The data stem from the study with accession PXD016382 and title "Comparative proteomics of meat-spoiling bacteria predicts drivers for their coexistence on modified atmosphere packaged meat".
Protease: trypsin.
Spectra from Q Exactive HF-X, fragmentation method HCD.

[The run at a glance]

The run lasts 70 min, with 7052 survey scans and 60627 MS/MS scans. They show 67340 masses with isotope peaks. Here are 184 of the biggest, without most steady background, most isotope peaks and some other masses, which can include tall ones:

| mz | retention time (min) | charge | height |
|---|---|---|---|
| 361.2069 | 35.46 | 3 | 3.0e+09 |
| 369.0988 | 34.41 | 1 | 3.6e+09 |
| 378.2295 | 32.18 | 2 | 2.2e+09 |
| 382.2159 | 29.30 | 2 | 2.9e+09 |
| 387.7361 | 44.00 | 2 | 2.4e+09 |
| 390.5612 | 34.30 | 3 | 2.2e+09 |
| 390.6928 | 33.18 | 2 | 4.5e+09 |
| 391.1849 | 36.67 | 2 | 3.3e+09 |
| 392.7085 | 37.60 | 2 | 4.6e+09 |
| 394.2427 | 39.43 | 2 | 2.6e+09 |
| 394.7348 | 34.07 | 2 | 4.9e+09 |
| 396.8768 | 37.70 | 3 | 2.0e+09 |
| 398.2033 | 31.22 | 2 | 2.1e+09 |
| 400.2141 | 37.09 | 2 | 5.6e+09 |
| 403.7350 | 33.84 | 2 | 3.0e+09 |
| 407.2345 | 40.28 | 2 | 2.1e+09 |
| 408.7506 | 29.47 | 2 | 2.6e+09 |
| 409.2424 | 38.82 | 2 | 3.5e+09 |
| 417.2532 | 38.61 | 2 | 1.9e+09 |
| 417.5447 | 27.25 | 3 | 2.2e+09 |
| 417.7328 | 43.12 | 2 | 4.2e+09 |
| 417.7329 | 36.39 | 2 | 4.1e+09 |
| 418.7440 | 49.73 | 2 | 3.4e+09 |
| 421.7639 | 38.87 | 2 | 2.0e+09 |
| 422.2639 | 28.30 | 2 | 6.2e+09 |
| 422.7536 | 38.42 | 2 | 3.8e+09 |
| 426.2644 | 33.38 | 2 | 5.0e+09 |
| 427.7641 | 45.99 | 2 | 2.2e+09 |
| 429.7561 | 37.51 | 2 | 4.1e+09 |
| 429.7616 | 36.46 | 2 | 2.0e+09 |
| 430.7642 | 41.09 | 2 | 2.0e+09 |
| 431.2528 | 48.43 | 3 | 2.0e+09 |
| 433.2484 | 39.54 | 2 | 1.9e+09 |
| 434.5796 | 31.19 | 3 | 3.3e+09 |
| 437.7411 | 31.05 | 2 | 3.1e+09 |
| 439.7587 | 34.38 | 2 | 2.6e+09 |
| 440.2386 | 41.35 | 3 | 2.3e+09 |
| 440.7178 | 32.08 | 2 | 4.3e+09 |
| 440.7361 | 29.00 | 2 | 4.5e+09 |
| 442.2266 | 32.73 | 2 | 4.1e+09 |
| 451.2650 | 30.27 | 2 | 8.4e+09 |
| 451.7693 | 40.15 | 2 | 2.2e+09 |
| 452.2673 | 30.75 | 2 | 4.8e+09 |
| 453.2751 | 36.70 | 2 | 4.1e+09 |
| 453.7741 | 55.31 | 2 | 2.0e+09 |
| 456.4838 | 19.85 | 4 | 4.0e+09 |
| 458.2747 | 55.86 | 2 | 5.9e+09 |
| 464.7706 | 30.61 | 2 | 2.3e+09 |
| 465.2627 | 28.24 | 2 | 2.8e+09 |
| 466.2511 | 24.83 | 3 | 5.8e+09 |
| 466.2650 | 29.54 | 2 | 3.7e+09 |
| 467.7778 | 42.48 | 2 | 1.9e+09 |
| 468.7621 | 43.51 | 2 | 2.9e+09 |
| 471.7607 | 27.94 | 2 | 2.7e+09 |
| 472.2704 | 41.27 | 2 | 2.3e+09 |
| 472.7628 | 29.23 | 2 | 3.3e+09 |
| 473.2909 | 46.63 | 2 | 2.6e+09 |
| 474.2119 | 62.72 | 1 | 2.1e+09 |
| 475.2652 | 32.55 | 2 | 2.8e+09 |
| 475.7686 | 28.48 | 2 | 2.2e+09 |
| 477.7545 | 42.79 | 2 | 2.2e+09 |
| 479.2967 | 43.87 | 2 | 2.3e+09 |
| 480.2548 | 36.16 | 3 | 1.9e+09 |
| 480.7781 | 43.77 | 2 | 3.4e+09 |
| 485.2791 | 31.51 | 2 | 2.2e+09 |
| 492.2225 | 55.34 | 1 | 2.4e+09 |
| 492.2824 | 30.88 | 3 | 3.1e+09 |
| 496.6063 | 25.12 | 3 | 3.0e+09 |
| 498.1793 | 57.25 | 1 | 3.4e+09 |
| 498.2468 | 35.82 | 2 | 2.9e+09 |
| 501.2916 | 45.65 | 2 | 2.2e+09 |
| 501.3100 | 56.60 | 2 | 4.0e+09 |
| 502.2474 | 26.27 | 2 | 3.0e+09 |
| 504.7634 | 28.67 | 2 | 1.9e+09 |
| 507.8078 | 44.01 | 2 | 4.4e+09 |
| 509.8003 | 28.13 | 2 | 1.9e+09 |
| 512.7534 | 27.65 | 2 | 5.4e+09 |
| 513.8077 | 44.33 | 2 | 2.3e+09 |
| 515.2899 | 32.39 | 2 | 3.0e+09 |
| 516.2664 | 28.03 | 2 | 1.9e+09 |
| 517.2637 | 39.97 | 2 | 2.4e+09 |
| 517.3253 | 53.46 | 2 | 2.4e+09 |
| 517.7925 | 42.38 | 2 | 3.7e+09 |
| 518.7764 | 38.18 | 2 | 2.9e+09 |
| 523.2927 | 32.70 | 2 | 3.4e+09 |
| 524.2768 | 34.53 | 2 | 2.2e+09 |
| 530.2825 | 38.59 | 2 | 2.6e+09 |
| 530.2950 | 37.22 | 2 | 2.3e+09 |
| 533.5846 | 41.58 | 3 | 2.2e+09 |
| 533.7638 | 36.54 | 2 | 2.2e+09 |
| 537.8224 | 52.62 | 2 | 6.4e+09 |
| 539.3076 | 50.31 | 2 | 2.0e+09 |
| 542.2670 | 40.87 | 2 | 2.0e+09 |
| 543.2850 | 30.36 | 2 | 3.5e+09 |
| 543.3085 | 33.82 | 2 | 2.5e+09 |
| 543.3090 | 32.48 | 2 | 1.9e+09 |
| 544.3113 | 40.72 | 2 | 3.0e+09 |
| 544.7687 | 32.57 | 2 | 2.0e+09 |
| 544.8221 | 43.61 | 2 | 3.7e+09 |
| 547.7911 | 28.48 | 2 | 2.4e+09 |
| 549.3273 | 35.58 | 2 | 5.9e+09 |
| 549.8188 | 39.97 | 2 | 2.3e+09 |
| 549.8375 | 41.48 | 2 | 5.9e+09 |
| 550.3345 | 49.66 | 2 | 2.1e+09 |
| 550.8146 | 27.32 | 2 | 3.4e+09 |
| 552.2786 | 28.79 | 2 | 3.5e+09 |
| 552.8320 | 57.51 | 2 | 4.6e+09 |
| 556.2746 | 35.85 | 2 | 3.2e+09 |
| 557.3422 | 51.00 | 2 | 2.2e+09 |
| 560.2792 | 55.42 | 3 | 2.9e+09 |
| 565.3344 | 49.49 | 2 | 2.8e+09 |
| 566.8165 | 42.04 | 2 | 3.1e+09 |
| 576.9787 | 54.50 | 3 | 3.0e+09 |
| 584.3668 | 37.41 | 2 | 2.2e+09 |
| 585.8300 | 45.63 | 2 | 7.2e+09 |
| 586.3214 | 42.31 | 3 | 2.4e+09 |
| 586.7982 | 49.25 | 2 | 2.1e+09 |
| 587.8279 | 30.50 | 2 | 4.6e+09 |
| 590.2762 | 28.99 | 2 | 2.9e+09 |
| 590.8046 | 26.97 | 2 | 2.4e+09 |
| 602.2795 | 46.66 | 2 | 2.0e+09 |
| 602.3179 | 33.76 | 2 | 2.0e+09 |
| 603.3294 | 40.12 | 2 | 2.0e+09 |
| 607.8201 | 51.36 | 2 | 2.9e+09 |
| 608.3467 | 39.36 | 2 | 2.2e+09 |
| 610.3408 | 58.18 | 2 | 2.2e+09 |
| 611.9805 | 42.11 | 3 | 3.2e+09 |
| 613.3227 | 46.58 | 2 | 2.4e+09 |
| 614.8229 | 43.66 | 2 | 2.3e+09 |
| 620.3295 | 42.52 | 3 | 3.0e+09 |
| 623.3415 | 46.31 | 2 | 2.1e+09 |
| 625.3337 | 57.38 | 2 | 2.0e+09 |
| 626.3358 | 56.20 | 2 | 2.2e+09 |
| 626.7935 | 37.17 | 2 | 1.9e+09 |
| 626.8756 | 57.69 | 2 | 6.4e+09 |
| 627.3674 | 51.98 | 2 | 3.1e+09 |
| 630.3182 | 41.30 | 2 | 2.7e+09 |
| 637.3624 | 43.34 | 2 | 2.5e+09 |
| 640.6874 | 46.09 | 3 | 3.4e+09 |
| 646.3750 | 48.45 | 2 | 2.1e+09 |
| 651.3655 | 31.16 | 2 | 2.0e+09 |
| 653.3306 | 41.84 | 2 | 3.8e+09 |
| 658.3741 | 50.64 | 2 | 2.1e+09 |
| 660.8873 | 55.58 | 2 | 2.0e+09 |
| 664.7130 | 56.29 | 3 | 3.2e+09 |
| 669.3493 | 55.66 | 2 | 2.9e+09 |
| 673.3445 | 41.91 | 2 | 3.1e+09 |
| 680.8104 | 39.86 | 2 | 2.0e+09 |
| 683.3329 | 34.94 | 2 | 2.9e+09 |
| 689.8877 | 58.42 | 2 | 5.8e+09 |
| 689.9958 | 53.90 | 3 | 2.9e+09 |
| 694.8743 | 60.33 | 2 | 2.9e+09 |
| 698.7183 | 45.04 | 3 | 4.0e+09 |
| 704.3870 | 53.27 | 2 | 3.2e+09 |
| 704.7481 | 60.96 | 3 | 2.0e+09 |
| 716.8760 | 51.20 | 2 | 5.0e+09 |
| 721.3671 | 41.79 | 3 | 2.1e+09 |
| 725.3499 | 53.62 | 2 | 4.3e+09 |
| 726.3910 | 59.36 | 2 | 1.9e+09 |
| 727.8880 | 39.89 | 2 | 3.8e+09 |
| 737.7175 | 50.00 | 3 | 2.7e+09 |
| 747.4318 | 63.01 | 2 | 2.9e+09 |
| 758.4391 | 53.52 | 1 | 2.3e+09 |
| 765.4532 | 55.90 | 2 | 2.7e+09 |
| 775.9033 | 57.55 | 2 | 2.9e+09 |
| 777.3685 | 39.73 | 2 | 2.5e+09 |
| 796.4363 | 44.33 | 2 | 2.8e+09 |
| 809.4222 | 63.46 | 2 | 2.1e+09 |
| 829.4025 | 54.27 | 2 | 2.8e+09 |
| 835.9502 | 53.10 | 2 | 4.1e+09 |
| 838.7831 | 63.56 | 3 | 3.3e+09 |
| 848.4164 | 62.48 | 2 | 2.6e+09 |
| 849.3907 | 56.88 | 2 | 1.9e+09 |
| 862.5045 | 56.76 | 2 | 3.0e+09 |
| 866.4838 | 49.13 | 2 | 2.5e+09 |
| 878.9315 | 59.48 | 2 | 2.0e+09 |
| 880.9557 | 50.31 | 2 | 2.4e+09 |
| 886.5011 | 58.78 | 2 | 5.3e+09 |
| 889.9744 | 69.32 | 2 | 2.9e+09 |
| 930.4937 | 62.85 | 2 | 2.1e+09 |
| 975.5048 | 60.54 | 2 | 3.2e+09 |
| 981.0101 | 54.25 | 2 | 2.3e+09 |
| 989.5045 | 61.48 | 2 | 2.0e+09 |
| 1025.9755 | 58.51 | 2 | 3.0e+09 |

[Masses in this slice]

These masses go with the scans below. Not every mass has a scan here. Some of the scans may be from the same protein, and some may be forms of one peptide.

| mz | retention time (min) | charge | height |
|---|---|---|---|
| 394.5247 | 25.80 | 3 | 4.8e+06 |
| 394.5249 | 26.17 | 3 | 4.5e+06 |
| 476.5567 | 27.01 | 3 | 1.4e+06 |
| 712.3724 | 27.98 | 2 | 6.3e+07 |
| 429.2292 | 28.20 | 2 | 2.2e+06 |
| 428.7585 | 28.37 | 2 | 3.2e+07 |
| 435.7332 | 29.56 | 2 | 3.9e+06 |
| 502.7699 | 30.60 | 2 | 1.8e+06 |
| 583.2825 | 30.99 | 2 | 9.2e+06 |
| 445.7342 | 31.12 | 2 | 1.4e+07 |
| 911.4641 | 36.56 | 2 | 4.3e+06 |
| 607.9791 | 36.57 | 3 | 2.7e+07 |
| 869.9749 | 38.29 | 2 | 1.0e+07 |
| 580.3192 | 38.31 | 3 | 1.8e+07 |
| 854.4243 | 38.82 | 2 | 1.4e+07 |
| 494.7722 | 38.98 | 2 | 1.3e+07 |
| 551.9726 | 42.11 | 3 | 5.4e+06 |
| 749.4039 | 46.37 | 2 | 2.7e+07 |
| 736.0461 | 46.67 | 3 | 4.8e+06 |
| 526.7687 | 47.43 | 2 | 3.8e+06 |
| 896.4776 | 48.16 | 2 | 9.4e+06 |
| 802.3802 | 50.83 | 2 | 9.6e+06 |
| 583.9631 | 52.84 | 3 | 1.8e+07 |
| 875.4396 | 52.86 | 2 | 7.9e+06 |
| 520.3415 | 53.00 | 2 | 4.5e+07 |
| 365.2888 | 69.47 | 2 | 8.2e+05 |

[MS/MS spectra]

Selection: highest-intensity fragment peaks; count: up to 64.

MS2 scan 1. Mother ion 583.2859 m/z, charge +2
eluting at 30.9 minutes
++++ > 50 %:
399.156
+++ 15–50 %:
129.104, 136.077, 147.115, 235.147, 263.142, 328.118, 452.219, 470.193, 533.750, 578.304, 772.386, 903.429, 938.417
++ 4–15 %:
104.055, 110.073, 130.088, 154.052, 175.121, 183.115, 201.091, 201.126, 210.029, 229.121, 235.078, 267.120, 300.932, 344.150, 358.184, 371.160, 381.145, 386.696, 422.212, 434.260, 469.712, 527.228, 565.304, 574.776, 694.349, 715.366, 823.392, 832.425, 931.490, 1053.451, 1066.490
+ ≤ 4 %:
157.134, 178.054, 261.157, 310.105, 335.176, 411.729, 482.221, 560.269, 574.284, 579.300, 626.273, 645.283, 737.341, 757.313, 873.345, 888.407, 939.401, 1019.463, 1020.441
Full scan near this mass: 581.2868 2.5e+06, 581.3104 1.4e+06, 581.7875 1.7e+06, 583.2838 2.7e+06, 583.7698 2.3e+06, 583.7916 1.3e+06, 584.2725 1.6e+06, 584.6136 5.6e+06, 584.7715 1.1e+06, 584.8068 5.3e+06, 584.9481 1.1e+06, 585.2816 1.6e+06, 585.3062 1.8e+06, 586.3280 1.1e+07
Candidates, best first:
* VYMGHGVSGMK, 0.99
Fragment matches: 104.055 = imm(M) | 110.073 = imm(H) | 129.104 = y1-18 | 130.088 = y1-17 | 136.077 = imm(Y) | 147.115 = y1 | 235.147 = a2 | 263.142 = b2 | 335.176 = y3 | 358.184 = y7^2 | 386.696 = y8^2 | 422.212 = y4 | 452.219 = y9^2 | 533.750 = y10^2 | 574.284 = precursor-18^2 | 574.776 = precursor-17^2 | 578.304 = y6 | 645.283 = b6 | 715.366 = y7 | 772.386 = y8 | 888.407 = b9 | 903.429 = y9 | 1019.463 = b10 | 1066.490 = y10

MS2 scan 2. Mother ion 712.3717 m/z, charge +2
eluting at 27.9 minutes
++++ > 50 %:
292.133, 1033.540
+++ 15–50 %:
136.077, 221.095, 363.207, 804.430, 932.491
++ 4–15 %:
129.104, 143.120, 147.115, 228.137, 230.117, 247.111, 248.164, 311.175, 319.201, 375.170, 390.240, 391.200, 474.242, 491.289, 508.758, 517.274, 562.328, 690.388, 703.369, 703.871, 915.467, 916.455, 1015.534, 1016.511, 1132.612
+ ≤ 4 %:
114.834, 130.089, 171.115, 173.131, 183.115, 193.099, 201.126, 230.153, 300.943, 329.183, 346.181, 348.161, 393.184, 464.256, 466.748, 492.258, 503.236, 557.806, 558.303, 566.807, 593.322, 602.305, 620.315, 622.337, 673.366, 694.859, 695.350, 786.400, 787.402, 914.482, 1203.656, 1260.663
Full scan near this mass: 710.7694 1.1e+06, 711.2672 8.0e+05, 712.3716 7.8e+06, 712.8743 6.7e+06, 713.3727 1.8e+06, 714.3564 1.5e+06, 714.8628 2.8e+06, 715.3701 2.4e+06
Candidates, best first:
* YGAVTQNQATAATK, 0.99
Fragment matches: 129.104 = y1-18 | 130.089 = y1-17 | 136.077 = imm(Y) | 143.120 = AV-28 internal | 147.115 = y1 | 171.115 = AV internal | 173.131 = VT-28 internal | 183.115 = VT-18 internal | 193.099 = a2 | 201.126 = VT internal | 221.095 = b2 | 228.137 = GAV internal | 230.117 = TQ internal | 230.153 = y2-18 | 248.164 = y2 | 292.133 = b3 | 319.201 = y3 | 363.207 = a4 | 390.240 = y4 | 391.200 = b4 | 466.748 = y9^2 | 474.242 = b5-18 | 491.289 = y5 | 508.758 = y10-17^2 | 517.274 = y10^2 | 557.806 = y11-18^2 | 558.303 = y11-18^2 iso1 | 562.328 = y6 | 566.807 = y11^2 | 593.322 = y12-18^2 | 602.305 = b6-18 | 620.315 = b6 | 673.366 = y7-17 | 690.388 = y7 | 703.369 = precursor-18^2 | 703.871 = precursor-18^2 iso1 | 787.402 = y8-17 | 804.430 = y8 | 914.482 = y9-18 | 915.467 = y9-17 | 932.491 = y9 | 1015.534 = y10-18 | 1016.511 = y10-17 | 1033.540 = y10 | 1132.612 = y11 | 1203.656 = y12 | 1260.663 = y13

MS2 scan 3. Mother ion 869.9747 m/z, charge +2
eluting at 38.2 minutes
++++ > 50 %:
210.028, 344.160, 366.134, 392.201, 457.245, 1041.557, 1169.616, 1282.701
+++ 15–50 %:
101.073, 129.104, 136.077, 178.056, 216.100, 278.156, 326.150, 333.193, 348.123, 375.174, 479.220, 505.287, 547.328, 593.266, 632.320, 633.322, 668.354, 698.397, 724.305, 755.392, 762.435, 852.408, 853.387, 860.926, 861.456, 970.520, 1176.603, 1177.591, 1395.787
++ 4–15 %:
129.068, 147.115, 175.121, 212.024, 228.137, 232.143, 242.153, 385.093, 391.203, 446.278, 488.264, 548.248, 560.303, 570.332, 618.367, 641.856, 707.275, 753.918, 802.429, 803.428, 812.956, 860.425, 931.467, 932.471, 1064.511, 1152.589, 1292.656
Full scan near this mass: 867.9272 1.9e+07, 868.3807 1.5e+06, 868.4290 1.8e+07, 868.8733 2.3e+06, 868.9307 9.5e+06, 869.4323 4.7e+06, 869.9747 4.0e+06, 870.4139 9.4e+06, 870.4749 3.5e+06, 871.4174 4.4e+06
Candidates, best first:
* NTQILQATNHATLTGR, 0.99
Fragment matches: 101.073 = imm(Q) | 175.121 = y1 | 216.100 = b2 | 232.143 = y2 | 326.150 = b3-18 | 333.193 = y3 | 344.160 = b3 | 446.278 = y4 | 457.245 = b4 | 547.328 = y5 | 570.332 = b5 | 618.367 = y6 | 641.856 = y12^2 | 698.397 = b6 | 753.918 = y14-17^2 | 762.435 = y14^2 | 812.956 = y15^2 | 861.456 = precursor-17^2 | 970.520 = y9 | 1041.557 = y10 | 1152.589 = y11-17 | 1169.616 = y11 | 1282.701 = y12 | 1395.787 = y13

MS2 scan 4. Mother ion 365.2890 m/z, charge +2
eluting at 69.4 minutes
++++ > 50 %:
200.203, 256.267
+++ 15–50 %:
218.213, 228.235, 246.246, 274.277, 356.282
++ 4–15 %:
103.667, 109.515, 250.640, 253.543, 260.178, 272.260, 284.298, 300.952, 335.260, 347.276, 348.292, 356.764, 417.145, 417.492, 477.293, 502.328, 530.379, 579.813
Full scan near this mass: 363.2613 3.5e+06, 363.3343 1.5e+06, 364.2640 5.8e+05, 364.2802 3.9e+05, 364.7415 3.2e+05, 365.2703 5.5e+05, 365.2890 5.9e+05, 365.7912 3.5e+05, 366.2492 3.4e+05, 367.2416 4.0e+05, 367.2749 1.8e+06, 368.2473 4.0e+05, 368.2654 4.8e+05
Candidates, best first: not identified

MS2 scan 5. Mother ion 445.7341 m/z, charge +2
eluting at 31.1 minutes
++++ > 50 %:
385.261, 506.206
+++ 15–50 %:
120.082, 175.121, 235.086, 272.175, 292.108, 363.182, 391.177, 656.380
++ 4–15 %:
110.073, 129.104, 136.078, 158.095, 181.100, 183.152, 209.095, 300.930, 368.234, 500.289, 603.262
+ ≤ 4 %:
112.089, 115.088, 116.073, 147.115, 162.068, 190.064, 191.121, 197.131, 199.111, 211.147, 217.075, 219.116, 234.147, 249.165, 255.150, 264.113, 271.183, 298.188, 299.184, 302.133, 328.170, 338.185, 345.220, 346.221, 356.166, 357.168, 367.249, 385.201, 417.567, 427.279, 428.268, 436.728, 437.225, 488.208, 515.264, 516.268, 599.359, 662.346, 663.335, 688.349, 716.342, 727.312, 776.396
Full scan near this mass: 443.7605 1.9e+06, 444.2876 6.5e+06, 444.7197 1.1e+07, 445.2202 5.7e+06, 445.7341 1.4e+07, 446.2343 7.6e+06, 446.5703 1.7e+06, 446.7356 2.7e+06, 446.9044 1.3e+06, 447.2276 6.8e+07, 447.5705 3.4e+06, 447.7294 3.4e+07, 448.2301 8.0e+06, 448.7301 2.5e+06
Candidates, best first:
* HN[-17.0265]GVDPIR, 0.75
Fragment matches: 110.073 = imm(H) | 112.089 = imm(R-17) | 158.095 = y1-17 | 175.121 = y1 | 183.152 = PI-28 internal | 211.147 = PI internal | 217.075 = b2-18 | 235.086 = b2 | 264.113 = a3 | 271.183 = y2-17 | 292.108 = b3 | 302.133 = b6^2 | 363.182 = a4 | 367.249 = y3-18 | 368.234 = y3-17 | 385.261 = y3 | 391.177 = b4 | 436.728 = precursor-18^2 | 437.225 = precursor-17^2 | 500.289 = y4 | 506.206 = b5 | 599.359 = y5 | 603.262 = b6 | 656.380 = y6 | 688.349 = a7 | 716.342 = b7

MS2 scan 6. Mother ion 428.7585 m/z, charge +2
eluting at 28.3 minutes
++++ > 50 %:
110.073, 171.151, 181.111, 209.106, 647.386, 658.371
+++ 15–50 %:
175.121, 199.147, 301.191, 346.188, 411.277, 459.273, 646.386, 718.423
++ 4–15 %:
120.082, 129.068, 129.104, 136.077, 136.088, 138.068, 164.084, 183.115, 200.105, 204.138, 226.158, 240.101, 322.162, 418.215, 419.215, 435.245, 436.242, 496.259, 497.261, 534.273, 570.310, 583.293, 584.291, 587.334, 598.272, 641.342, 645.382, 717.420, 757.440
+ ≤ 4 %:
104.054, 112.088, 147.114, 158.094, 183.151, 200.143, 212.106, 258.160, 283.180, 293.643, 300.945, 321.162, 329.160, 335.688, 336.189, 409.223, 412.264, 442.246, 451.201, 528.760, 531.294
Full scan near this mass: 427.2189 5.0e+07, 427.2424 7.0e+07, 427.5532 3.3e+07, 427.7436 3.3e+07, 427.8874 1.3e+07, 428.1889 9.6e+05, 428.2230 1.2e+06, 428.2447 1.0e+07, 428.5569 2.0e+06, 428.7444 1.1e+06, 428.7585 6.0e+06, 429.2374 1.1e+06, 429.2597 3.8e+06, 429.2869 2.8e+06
Candidates, best first:
* VVAQIGNR, 0.99
Fragment matches: 112.088 = imm(R-17) | 158.094 = y1-17 | 171.151 = a2 | 175.121 = y1 | 199.147 = b2 | 329.160 = y3-17 | 346.188 = y3 | 412.264 = VAQI internal | 442.246 = y4-17 | 459.273 = y4 | 570.310 = y5-17 | 587.334 = y5 | 641.342 = y6-17 | 658.371 = y6 | 757.440 = y7

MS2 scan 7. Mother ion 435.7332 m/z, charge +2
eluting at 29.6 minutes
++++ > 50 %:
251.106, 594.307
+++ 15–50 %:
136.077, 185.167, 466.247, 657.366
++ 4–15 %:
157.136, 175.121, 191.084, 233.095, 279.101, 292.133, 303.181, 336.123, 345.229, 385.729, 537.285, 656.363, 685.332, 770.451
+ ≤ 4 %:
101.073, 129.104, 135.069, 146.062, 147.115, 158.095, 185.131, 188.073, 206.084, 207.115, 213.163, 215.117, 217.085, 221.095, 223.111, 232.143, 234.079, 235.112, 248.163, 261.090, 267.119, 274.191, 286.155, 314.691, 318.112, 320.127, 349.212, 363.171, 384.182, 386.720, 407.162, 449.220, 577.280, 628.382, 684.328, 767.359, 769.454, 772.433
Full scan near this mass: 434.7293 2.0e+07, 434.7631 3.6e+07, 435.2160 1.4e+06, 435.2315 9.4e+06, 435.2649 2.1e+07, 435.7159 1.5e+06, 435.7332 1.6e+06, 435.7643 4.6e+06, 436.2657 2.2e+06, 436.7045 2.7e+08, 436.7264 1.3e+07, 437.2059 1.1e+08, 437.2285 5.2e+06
Candidates, best first:
* ALGYDTTK via the M+2 peak, 0.30
Fragment matches: 129.104 = y1-18 | 136.077 = imm(Y) | 147.115 = y1 | 157.136 = a2 | 185.131 = b2 | 248.163 = y2 | 349.212 = y3 | 684.328 = y6 | 685.332 = y6 iso1

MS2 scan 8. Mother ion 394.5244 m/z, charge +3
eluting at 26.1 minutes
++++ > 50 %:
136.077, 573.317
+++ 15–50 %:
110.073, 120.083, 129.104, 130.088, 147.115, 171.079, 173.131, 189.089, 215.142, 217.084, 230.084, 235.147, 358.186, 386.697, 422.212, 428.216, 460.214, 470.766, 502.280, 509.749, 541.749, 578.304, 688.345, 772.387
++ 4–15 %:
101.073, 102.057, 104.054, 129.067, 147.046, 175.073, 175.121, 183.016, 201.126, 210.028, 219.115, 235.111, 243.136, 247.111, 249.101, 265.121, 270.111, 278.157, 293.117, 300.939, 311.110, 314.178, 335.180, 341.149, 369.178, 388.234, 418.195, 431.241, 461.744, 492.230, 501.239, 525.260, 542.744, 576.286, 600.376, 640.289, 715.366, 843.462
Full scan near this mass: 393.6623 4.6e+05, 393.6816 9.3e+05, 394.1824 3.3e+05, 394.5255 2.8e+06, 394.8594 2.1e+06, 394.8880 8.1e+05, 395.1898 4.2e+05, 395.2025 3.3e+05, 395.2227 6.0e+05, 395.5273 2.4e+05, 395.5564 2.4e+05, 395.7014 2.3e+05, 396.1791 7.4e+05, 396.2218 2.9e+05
Relative to scan 1, the neutral mass is about 15.99 Da heavier. Shared peaks include that scan's y1, y3, y4, y6, y7, y7^2, y8 and y8^2. Moved by the same mass, divided by the ion's charge: that scan's y9^2 to 460.214, y10^2 to 541.749.
Candidates, best first:
* VYM[+15.9949]GHGVSGMK, 0.99
Fragment matches: 104.054 = imm(M) | 110.073 = imm(H) | 129.104 = y1-18 | 130.088 = y1-17 | 136.077 = imm(Y) | 147.115 = y1 | 235.147 = a2 | 278.157 = y2 | 311.110 = YM[+15.9949] internal | 335.180 = y3 | 358.186 = y7^2 | 386.697 = y8^2 | 422.212 = y4 | 428.216 = y9-64^2 | 460.214 = y9^2 | 509.749 = y10-64^2 | 541.749 = y10^2 | 578.304 = y6 | 715.366 = y7 | 772.387 = y8

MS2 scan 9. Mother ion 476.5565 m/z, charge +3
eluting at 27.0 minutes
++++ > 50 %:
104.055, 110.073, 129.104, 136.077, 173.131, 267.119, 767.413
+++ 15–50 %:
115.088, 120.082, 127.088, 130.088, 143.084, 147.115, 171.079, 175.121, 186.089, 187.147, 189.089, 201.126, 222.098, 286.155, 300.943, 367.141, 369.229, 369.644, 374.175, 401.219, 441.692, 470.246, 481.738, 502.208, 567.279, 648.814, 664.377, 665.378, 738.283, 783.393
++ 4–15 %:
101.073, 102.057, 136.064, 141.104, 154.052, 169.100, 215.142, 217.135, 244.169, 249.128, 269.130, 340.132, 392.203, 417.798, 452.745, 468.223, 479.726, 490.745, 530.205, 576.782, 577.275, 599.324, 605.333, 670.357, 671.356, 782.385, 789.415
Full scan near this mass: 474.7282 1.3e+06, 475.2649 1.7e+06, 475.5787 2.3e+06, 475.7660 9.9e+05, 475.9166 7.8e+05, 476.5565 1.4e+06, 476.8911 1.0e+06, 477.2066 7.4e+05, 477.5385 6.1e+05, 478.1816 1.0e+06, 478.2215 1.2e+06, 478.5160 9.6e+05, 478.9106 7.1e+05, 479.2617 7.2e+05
Candidates, best first:
* MYDNHPATEPPR, 0.99
Fragment matches: 102.057 = imm(E) | 104.055 = imm(M) | 110.073 = imm(H) | 136.077 = imm(Y) | 175.121 = y1 | 267.119 = a2 | 367.141 = DNH internal | 369.229 = y3 | 452.745 = y8^2 | 530.205 = YDNH internal | 567.279 = y10^2 | 599.324 = y5 | 648.814 = y11^2 | 670.357 = y6 | 767.413 = y7

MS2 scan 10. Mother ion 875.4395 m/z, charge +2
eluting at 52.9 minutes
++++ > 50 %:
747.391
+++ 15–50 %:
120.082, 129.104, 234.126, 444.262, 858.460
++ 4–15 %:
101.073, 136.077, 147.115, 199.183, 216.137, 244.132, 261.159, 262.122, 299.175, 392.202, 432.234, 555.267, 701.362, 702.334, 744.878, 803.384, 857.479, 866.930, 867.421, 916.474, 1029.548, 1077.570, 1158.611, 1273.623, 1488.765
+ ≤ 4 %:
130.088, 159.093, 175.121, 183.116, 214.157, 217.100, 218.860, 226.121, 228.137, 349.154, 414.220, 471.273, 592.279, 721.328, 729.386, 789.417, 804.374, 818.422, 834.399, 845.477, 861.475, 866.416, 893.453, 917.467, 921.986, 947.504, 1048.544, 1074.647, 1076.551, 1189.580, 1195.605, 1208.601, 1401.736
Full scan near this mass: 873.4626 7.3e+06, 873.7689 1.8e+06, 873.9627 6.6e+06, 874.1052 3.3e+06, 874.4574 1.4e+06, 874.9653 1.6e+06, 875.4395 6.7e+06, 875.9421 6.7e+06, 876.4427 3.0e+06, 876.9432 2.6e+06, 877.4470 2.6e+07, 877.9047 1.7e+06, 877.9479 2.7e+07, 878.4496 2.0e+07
Candidates, best first:
* NFSKDEILTFYMNK, 0.99
Fragment matches: 120.082 = imm(F) | 129.104 = y1-18 | 130.088 = y1-17 | 136.077 = imm(Y) | 147.115 = y1 | 234.126 = a2 | 244.132 = y2-17 | 261.159 = y2 | 262.122 = b2 | 349.154 = b3 | 392.202 = y3 | 555.267 = y4 | 592.279 = b5 | 701.362 = y11^2 | 702.334 = y5 | 721.328 = b6 | 744.878 = y12^2 | 803.384 = y6 | 818.422 = y13^2 | 834.399 = b7 | 866.416 = precursor-18^2 | 866.930 = precursor-17^2 | 916.474 = y7 | 947.504 = b8 | 1029.548 = y8 | 1048.544 = b9 | 1158.611 = y9 | 1195.605 = b10 | 1273.623 = y10 | 1401.736 = y11 | 1488.765 = y12

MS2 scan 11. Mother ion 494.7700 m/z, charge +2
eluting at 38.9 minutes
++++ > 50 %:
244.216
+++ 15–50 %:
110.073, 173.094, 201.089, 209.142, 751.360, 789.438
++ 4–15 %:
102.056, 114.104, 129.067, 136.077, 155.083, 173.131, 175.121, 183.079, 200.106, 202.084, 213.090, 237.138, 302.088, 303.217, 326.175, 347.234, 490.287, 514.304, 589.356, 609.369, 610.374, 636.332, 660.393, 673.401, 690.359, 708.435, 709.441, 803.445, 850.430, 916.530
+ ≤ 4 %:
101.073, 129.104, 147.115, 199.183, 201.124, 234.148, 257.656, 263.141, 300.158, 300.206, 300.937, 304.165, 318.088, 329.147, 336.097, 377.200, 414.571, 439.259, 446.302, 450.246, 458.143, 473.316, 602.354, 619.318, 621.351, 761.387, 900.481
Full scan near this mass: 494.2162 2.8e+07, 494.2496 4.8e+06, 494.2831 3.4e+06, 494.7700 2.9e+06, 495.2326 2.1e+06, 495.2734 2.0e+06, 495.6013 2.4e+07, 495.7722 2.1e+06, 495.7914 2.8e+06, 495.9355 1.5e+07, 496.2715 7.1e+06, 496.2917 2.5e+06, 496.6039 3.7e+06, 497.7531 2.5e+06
Candidates, best first:
* AQEAVLAMR, 0.99
Fragment matches: 101.073 = imm(Q) | 102.056 = imm(E) | 175.121 = y1 | 183.079 = b2-17 | 200.106 = b2 | 329.147 = b3 | 377.200 = y3 | 450.246 = y8-18^2 | 490.287 = y4 | 589.356 = y5 | 660.393 = y6 | 789.438 = y7 | 900.481 = y8-17

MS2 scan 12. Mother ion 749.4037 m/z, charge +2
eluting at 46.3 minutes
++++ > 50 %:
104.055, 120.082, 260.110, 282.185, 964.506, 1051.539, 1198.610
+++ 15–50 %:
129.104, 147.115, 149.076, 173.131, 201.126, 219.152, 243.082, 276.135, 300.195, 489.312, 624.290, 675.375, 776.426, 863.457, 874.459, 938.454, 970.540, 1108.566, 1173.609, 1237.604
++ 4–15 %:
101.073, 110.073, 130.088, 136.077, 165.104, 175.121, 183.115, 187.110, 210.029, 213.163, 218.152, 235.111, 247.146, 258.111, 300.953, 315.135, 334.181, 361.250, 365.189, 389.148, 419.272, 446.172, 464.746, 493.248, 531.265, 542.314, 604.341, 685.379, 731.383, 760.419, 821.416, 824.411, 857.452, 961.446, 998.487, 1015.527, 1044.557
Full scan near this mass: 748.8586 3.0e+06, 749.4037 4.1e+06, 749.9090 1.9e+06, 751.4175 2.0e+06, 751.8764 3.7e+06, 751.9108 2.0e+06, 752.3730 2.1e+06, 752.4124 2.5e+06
Candidates, best first:
* LSVFSTSTADQTIK, 0.99
Fragment matches: 101.073 = imm(Q) | 120.082 = imm(F) | 129.104 = y1-18 | 130.088 = y1-17 | 147.115 = y1 | 173.131 = a2 | 183.115 = b2-18 | 187.110 = SV internal | 201.126 = b2 | 219.152 = VF-28 internal | 235.111 = FS internal | 247.146 = VF internal | 282.185 = b3-18 | 300.195 = b3 | 315.135 = ADQ internal | 334.181 = SVF internal | 361.250 = y3 | 489.312 = y4 | 604.341 = y5 | 675.375 = y6 | 776.426 = y7 | 863.457 = y8 | 964.506 = y9 | 1051.539 = y10 | 1198.610 = y11
Likely interfering peptide: MQEGINSLMQM[+15.9949]AK, 2+, precursor 748.86. Ions: 218.152 = y2 | 260.110 = b2 | 365.189 = y3 | 493.248 = y4 | 624.290 = y5 | 824.411 = y7 | 938.454 = y8 | 1108.566 = y10 | 1237.604 = y11

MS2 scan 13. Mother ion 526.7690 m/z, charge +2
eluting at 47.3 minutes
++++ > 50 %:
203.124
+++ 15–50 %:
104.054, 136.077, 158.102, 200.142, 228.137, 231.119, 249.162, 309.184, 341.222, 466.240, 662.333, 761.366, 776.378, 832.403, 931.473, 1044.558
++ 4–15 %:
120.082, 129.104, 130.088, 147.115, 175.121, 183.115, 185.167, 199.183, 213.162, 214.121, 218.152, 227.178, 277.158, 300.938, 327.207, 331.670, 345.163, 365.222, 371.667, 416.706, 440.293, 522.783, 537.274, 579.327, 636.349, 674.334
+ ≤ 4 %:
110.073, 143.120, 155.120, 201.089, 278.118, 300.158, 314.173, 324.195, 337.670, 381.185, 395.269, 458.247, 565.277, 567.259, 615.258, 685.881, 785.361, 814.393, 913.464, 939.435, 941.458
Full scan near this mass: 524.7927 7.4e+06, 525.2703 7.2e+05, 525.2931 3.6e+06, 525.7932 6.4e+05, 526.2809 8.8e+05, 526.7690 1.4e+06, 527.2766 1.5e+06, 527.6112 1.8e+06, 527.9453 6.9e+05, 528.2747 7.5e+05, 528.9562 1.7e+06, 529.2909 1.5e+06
Candidates, best first:
* LYNPFQDR, 0.98
Fragment matches: 120.082 = imm(F) | 136.077 = imm(Y) | 175.121 = y1 | 249.162 = a2 | 277.158 = b2 | 331.670 = y5^2 | 565.277 = y4 | 662.333 = y5 | 776.378 = y6 | 939.435 = y7

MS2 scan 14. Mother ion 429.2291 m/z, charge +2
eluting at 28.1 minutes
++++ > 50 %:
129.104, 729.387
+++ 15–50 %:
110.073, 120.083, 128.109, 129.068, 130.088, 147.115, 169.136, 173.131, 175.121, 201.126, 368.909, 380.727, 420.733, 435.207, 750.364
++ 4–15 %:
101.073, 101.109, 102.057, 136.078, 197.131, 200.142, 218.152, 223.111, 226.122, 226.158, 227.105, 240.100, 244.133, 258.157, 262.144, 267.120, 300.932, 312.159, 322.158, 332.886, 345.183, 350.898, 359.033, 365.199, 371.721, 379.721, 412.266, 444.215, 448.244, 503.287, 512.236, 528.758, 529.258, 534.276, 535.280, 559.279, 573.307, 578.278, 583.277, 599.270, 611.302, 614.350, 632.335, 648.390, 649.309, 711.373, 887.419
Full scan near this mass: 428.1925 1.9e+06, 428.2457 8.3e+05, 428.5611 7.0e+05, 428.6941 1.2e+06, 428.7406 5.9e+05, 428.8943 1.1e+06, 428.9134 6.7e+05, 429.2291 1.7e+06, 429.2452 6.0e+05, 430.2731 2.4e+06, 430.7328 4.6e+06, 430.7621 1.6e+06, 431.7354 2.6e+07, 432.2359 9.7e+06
Candidates, best first:
* QPELQSR, 0.90
Fragment matches: 101.073 = a1 | 175.121 = y1 | 226.122 = b2 | 365.199 = y6^2 | 503.287 = y4 | 632.335 = y5 | 711.373 = y6-18 | 729.387 = y6

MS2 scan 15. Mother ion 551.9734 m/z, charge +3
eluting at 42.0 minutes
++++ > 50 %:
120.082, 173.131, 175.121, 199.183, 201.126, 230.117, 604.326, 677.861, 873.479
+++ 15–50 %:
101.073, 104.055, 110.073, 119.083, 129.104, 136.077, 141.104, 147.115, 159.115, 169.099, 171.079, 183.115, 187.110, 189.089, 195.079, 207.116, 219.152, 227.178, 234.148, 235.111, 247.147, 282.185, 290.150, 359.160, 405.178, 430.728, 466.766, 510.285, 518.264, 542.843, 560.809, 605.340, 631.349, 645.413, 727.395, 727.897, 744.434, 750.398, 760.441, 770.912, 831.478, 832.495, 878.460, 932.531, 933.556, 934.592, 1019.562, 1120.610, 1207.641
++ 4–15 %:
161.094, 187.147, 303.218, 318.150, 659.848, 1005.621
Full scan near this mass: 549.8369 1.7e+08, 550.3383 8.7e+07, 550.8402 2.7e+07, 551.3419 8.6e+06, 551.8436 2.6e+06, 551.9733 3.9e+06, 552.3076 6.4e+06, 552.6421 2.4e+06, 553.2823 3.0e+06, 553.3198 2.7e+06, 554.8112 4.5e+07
Relative to scan 12, the neutral mass is about 156.11 Da heavier. The peaks in common include scan 12's b2. Shifted by that mass: that scan's y1 to 303.218 (y2 here), y4 to 645.413 (y5 here), y5 to 760.441 (y6 here), y6 to 831.478 (y7 here), y7 to 932.531 (y8 here).
Candidates, best first:
* LSVFSTSTADQTIKR, 0.99
Fragment matches: 101.073 = imm(Q) | 120.082 = imm(F) | 159.115 = SV-28 internal | 161.094 = ST-28 internal | 169.099 = SV-18 internal | 171.079 = ST-18 internal | 173.131 = a2 | 175.121 = y1 | 183.115 = b2-18 | 187.110 = SV internal | 189.089 = ST internal | 201.126 = b2 | 207.116 = FS-28 internal | 219.152 = VF-28 internal | 235.111 = FS internal | 247.147 = VF internal | 282.185 = b3-18 | 303.218 = y2 | 466.766 = y8^2 | 510.285 = y9^2 | 560.809 = y10^2 | 604.326 = y11^2 | 645.413 = y5 | 677.861 = y12^2 | 727.395 = y13^2 | 727.897 = y13^2 iso1 | 760.441 = y6 | 770.912 = y14^2 | 831.478 = y7 | 932.531 = y8 | 1019.562 = y9 | 1120.610 = y10 | 1207.641 = y11
Likely interfering peptide: TQELLIDDR, 2+, precursor 551.80. Ions: 230.117 = b2 | 290.150 = y2 | 359.160 = b3 | 405.178 = y3 | 518.264 = y4 | 631.349 = y5 | 744.434 = y6 | 873.479 = y7

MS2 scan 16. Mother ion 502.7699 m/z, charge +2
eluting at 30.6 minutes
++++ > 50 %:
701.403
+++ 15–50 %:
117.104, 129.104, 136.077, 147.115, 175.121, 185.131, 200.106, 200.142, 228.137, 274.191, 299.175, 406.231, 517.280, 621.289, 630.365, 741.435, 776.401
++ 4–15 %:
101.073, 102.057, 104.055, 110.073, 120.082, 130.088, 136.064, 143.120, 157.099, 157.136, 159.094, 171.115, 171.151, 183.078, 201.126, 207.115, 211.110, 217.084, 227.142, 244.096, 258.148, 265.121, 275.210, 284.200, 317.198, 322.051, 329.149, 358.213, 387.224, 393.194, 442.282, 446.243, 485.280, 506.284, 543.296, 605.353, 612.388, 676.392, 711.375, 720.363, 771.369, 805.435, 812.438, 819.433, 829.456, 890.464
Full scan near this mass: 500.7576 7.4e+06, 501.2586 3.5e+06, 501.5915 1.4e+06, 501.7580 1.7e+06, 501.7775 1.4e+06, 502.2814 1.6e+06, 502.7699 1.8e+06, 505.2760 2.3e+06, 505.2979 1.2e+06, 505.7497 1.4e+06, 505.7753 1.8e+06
Relative to scan 11, the neutral mass is about 16.00 Da heavier. Recurring here: that scan's b2, b3 and y1. Shifted by that mass: scan 11's y3 to 393.194, y4 to 506.284, y5 to 605.353, y6 to 676.392, y7 to 805.435.
Candidates, best first:
* AQEAVLAM[+15.9949]R, 0.90
Fragment matches: 101.073 = imm(Q) | 102.057 = imm(E) | 104.055 = imm(M) | 175.121 = y1 | 183.078 = b2-17 | 200.106 = b2 | 329.149 = b3 | 393.194 = y3 | 442.282 = y4-64 | 506.284 = y4 | 605.353 = y5 | 612.388 = y6-64 | 676.392 = y6 | 741.435 = y7-64 | 805.435 = y7
Likely interfering peptide: IAVVGESGSGK, 2+, precursor 502.28. Ions: 147.115 = y1 | 185.131 = b2 | 284.200 = b3 | 621.289 = y7 | 720.363 = y8 | 819.433 = y9

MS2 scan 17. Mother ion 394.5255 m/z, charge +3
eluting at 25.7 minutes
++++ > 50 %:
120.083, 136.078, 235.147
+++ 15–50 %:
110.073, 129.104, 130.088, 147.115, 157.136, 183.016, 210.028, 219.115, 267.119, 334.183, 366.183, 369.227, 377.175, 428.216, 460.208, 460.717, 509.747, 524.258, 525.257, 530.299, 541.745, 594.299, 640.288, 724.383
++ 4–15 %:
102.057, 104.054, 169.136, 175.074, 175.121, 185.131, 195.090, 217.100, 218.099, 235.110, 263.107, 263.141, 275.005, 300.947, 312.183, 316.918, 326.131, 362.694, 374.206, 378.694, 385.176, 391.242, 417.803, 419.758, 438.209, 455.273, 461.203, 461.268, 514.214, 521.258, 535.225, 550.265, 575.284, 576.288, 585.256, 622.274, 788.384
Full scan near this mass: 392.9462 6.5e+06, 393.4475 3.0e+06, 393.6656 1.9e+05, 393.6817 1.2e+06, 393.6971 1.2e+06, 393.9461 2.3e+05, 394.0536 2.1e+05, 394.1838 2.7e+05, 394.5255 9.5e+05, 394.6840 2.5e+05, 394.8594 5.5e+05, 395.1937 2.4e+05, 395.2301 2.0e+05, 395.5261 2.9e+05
Same precursor as scan 8 and at about the same time. A modification may sit on another residue here, which would move the fragments between the two sites. The peaks in common include that scan's y1, y9^2 and y10^2.
Candidates, best first:
* VYMGHGVSGM[+15.9949]K, 0.99
Fragment matches: 104.054 = imm(M) | 110.073 = imm(H) | 129.104 = y1-18 | 130.088 = y1-17 | 136.078 = imm(Y) | 147.115 = y1 | 235.147 = a2 | 263.141 = b2 | 326.131 = MGH internal | 334.183 = y7-64^2 | 366.183 = y7^2 | 374.206 = y4-64 | 428.216 = y9-64^2 | 438.209 = y4 | 460.208 = y9^2 | 509.747 = y10-64^2 | 530.299 = y6-64 | 541.745 = y10^2 | 576.288 = y6-18 | 594.299 = y6 | 724.383 = y8-64 | 788.384 = y8

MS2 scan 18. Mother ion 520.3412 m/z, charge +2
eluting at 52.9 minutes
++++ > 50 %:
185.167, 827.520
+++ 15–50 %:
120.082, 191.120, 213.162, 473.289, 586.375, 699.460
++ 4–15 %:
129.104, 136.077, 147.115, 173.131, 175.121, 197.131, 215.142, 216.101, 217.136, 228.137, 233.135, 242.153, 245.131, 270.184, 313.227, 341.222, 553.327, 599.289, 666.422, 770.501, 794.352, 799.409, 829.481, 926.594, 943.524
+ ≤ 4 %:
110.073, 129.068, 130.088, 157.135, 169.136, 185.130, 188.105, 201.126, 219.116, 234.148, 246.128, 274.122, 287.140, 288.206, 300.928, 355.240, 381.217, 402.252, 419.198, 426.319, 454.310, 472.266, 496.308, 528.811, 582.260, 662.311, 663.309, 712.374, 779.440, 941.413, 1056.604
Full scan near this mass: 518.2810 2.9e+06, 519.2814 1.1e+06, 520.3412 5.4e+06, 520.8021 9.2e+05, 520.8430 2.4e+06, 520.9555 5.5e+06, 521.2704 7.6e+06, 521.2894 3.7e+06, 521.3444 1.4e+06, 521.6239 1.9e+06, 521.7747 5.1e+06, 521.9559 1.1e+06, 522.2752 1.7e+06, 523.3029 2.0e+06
Candidates, best first:
* IVGALLANIR, 0.99
Fragment matches: 129.068 = GA internal | 157.135 = AL-28 internal | 175.121 = y1 | 185.130 = AL internal | 185.167 = a2 | 213.162 = b2 | 228.137 = NI internal | 242.153 = GAL internal | 270.184 = b3 | 288.206 = y2 | 313.227 = a4 | 341.222 = b4 | 355.240 = GALL internal | 402.252 = y3 | 454.310 = b5 | 473.289 = y4 | 586.375 = y5 | 699.460 = y6 | 770.501 = y7 | 827.520 = y8 | 926.594 = y9
Likely interfering peptide: AFNTAINYLGHALR, 3+, precursor 520.96. Ions: 219.116 = b2 | 496.308 = y4 | 553.327 = y5 | 829.481 = y7 | 943.524 = y8 | 1056.604 = y9

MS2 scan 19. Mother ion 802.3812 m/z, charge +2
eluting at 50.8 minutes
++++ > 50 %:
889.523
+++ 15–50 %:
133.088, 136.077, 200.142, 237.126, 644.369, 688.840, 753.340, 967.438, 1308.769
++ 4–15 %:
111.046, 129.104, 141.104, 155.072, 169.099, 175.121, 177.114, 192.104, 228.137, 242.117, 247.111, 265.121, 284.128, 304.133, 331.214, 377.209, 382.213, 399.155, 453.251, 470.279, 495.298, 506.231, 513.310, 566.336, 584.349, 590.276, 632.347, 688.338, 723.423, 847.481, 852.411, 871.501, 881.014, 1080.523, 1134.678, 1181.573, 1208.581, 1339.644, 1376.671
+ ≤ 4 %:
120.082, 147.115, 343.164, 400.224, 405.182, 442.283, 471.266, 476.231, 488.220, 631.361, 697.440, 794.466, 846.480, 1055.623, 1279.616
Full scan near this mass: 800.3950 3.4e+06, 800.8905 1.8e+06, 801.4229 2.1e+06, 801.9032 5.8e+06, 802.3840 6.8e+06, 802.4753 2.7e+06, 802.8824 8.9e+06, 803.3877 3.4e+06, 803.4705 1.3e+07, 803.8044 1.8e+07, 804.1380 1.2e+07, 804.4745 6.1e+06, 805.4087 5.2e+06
Candidates, best first:
* YTGTTIDVYNWDR, 0.99
Fragment matches: 136.077 = imm(Y) | 175.121 = y1 | 237.126 = a2 | 247.111 = b2-18 | 265.121 = b2 | 304.133 = b3-18 | 405.182 = b4-18 | 476.231 = y3 | 506.231 = b5-18 | 590.276 = y4 | 753.340 = y5 | 852.411 = y6 | 967.438 = y7 | 1080.523 = y8 | 1181.573 = y9 | 1339.644 = y11

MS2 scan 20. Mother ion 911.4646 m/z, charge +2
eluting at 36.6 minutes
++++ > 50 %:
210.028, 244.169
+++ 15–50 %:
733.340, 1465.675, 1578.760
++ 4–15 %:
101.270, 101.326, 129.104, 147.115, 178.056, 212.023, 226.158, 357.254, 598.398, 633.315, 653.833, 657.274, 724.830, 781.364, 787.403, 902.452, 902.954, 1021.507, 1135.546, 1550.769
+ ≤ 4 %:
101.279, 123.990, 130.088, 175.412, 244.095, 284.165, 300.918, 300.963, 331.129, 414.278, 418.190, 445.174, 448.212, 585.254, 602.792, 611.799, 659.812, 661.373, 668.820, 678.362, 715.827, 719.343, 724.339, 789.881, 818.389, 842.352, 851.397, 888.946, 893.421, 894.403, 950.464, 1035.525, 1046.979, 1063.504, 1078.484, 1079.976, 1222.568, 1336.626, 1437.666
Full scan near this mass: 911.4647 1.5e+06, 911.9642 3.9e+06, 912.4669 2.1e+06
Candidates, best first:
* LSTVDRDYANSNEIPK, 0.99
Fragment matches: 129.104 = y1-18 | 130.088 = y1-17 | 147.115 = y1 | 226.158 = y2-18 | 244.095 = NE internal | 244.169 = y2 | 284.165 = b3-18 | 331.129 = SNE internal | 357.254 = y3 | 445.174 = NSNE internal | 602.792 = b11-18^2 | 611.799 = b11^2 | 653.833 = y11^2 | 659.812 = b12-18^2 | 668.820 = b12^2 | 724.339 = b13-18^2 | 724.830 = b13-17^2 | 733.340 = b13^2 | 781.364 = b14-17^2 | 787.403 = b7 | 789.881 = b14^2 | 902.452 = precursor-18^2 | 902.954 = precursor-17^2 | 950.464 = b8 | 1021.507 = b9 | 1035.525 = y9 | 1135.546 = b10 | 1336.626 = b12 | 1465.675 = b13 | 1550.769 = a14 | 1578.760 = b14

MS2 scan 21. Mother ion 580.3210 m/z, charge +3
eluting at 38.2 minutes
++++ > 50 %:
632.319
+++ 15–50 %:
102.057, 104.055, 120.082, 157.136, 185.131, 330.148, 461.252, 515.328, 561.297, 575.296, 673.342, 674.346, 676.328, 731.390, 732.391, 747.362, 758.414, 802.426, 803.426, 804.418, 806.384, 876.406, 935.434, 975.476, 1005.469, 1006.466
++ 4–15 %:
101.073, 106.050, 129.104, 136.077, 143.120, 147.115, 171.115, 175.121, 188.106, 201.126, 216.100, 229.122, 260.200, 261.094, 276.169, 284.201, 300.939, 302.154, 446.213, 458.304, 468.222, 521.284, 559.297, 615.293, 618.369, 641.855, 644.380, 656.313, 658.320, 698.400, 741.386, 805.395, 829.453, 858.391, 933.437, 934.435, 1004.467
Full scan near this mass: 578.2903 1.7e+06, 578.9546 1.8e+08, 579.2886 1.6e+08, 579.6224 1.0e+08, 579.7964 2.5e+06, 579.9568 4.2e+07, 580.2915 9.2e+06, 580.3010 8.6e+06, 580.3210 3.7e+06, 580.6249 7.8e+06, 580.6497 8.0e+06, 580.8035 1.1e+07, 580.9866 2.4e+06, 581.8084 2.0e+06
Same neutral mass as scan 3, at another charge and at about the same time. Recurring here: scan 3's b2, y1, y6 and y12^2.
Candidates, best first:
* NTQILQATNHATLTGR, 0.90
Fragment matches: 101.073 = imm(Q) | 175.121 = y1 | 188.106 = a2 | 216.100 = b2 | 521.284 = y10^2 | 561.297 = b10^2 | 618.369 = y6 | 641.855 = y12^2 | 698.400 = y13^2
Likely interfering peptide: KGEMINMEAVGNGQTR, 3+, precursor 578.95. Ions: 276.169 = y2 | 446.213 = b4 | 461.252 = y4 | 559.297 = b5 | 575.296 = y5 | 632.319 = y6 | 673.342 = b6 | 731.390 = y7 | 802.426 = y8 | 1004.467 = b9

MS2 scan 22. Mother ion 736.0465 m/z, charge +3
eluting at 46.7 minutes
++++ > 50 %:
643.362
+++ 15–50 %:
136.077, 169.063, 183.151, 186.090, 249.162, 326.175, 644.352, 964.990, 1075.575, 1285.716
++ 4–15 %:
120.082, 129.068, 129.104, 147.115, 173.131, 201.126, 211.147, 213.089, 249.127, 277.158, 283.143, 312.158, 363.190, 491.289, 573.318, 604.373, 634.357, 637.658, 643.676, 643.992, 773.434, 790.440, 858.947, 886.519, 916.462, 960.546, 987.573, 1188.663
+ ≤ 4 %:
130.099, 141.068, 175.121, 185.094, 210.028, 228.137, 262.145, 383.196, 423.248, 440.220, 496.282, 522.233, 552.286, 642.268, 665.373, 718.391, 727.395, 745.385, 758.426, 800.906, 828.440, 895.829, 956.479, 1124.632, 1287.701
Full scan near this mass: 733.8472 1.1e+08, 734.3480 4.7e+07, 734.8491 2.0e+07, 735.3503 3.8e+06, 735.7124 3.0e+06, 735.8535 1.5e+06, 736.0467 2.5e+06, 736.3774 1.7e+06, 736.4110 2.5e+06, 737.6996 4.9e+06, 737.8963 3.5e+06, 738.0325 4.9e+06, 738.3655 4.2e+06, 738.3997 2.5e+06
Candidates, best first:
* YIPDVQSDYHTISLAQQAR via the M+1 peak, 0.99
Fragment matches: 136.077 = imm(Y) | 175.121 = y1 | 249.162 = a2 | 277.158 = b2 | 312.158 = PDV internal | 326.175 = IPD internal | 440.220 = PDVQ internal | 573.318 = y5 | 644.352 = y11^2 | 745.385 = y13^2 | 773.434 = y7 | 800.906 = y14-17^2 | 858.947 = y15^2 | 886.519 = y8 | 916.462 = b16^2 | 956.479 = y17-17^2 | 964.990 = y17^2 | 987.573 = y9 | 1124.632 = y10 | 1287.701 = y11

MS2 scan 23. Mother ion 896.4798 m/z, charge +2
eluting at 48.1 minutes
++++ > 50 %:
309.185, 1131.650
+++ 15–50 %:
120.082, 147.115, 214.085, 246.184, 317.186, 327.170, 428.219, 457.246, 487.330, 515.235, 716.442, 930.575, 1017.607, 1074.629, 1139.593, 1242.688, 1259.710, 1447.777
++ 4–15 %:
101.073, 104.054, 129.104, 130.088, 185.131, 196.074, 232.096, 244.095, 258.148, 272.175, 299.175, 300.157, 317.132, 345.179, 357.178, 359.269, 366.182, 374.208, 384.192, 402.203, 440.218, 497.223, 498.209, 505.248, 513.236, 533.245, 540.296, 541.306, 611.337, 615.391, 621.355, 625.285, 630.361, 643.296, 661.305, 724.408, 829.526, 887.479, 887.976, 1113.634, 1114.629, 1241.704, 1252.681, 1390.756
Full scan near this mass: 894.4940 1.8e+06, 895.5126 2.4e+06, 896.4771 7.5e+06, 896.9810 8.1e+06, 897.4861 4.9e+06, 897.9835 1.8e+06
Candidates, best first:
* GSSLGMQGGSTLTQQLVK, 0.99
Fragment matches: 101.073 = imm(Q) | 104.054 = imm(M) | 129.104 = y1-18 | 130.088 = y1-17 | 147.115 = y1 | 214.085 = b3-18 | 232.096 = b3 | 246.184 = y2 | 258.148 = SLG internal | 317.132 = GMQ internal | 317.186 = a4 | 327.170 = b4-18 | 345.179 = b4 | 359.269 = y3 | 374.208 = a5 | 384.192 = b5-18 | 402.203 = b5 | 487.330 = y4 | 505.248 = a6 | 515.235 = b6-18 | 533.245 = b6 | 615.391 = y5 | 621.355 = y12-18^2 | 630.361 = y12^2 | 643.296 = b7-18 | 661.305 = b7 | 716.442 = y6 | 829.526 = y7 | 887.479 = precursor-18^2 | 887.976 = precursor-18^2 iso1 | 930.575 = y8 | 1017.607 = y9 | 1074.629 = y10 | 1113.634 = y11-18 | 1114.629 = y11-17 | 1131.650 = y11 | 1241.704 = y12-18 | 1242.688 = y12-17 | 1259.710 = y12 | 1390.756 = y13 | 1447.777 = y14
Likely interfering peptide: ALDQIINEATLAHQQK, 2+, precursor 896.99. Ions: 185.131 = b2 | 300.157 = b3 | 428.219 = b4 | 540.296 = y4 | 541.306 = b5 | 611.337 = y5 | 1139.593 = y10 | 1252.681 = y11

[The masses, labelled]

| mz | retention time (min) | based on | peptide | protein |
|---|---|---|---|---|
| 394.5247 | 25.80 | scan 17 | VYMGHGVSGM[+15.9949]K | Penicillin-binding protein (A0AB35FZD1) |
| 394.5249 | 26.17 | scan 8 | VYM[+15.9949]GHGVSGMK | Penicillin-binding protein (A0AB35FZD1) |
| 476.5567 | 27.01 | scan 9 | MYDNHPATEPPR | Penicillin-binding protein (A0AB35FZD1) |
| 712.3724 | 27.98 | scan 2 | YGAVTQNQATAATK | Penicillin-binding protein (A0AB35FZD1) |
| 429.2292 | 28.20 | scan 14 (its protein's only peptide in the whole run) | QPELQSR | atpE (rests on one peptide) |
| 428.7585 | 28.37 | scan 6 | VVAQIGNR | Penicillin-binding protein (A0AB35FZD1) |
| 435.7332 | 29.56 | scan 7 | ALGYDTTK via the M+2 peak (only a guess) | Penicillin-binding protein (A0AB35FZD1), if the peptide is right |
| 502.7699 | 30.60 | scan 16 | AQEAVLAM[+15.9949]R | Penicillin-binding protein (A0AB35FZD1) |
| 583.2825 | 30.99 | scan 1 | VYMGHGVSGMK | Penicillin-binding protein (A0AB35FZD1) |
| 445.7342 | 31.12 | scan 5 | HN[-17.0265]GVDPIR (uncertain) | Penicillin-binding protein (A0AB35FZD1), if the peptide is right |
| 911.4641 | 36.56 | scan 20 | LSTVDRDYANSNEIPK | Penicillin-binding protein (A0AB35FZD1) |
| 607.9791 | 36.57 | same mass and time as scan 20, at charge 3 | LSTVDRDYANSNEIPK | Penicillin-binding protein (A0AB35FZD1) |
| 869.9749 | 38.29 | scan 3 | NTQILQATNHATLTGR | Penicillin-binding protein (A0AB35FZD1) |
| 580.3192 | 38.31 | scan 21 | NTQILQATNHATLTGR | Penicillin-binding protein (A0AB35FZD1) |
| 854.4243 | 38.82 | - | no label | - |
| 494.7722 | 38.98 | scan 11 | AQEAVLAMR | Penicillin-binding protein (A0AB35FZD1) |
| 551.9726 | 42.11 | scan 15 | LSVFSTSTADQTIKR | Penicillin-binding protein (A0AB35FZD1) |
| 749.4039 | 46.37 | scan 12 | LSVFSTSTADQTIK | Penicillin-binding protein (A0AB35FZD1) |
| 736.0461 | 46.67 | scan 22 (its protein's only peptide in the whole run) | YIPDVQSDYHTISLAQQAR via the M+1 peak | Energy-coupling factor transporter transmembrane protein EcfT (A0AB35G1Q8) (rests on one peptide) |
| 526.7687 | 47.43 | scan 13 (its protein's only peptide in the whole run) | LYNPFQDR | Energy-coupling factor transporter transmembrane protein EcfT (A0AB35G1Q8) (rests on one peptide) |
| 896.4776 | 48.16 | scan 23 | GSSLGMQGGSTLTQQLVK | Penicillin-binding protein (A0AB35FZD1) |
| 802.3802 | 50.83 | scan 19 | YTGTTIDVYNWDR | Penicillin-binding protein (A0AB35FZD1) |
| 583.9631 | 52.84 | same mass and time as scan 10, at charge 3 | NFSKDEILTFYMNK | Penicillin-binding protein (A0AB35FZD1) |
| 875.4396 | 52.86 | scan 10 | NFSKDEILTFYMNK | Penicillin-binding protein (A0AB35FZD1) |
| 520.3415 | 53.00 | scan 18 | IVGALLANIR | Penicillin-binding protein (A0AB35FZD1) |
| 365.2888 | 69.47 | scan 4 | no label | - |

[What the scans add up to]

- Scans 1, 2, 3, 6, 8, 9, 10, 11, 12, 15, 16, 17, 18, 19, 20, 21 and 23: 13 peptides of Penicillin-binding protein (KII88_04440, A0AB35FZD1). These scans cover residues 16-27, 103-118, 143-185, 187-195, 199-223, 279-292, 383-406 and 440-452 of its 722 residues. Scans 5 and 7 may belong here too.
- Scans 13 and 22: 2 peptides of Energy-coupling factor transporter transmembrane protein EcfT (KII88_08370, A0AB35G1Q8). These scans cover residues 164-182 and 269-276 of its 276 residues.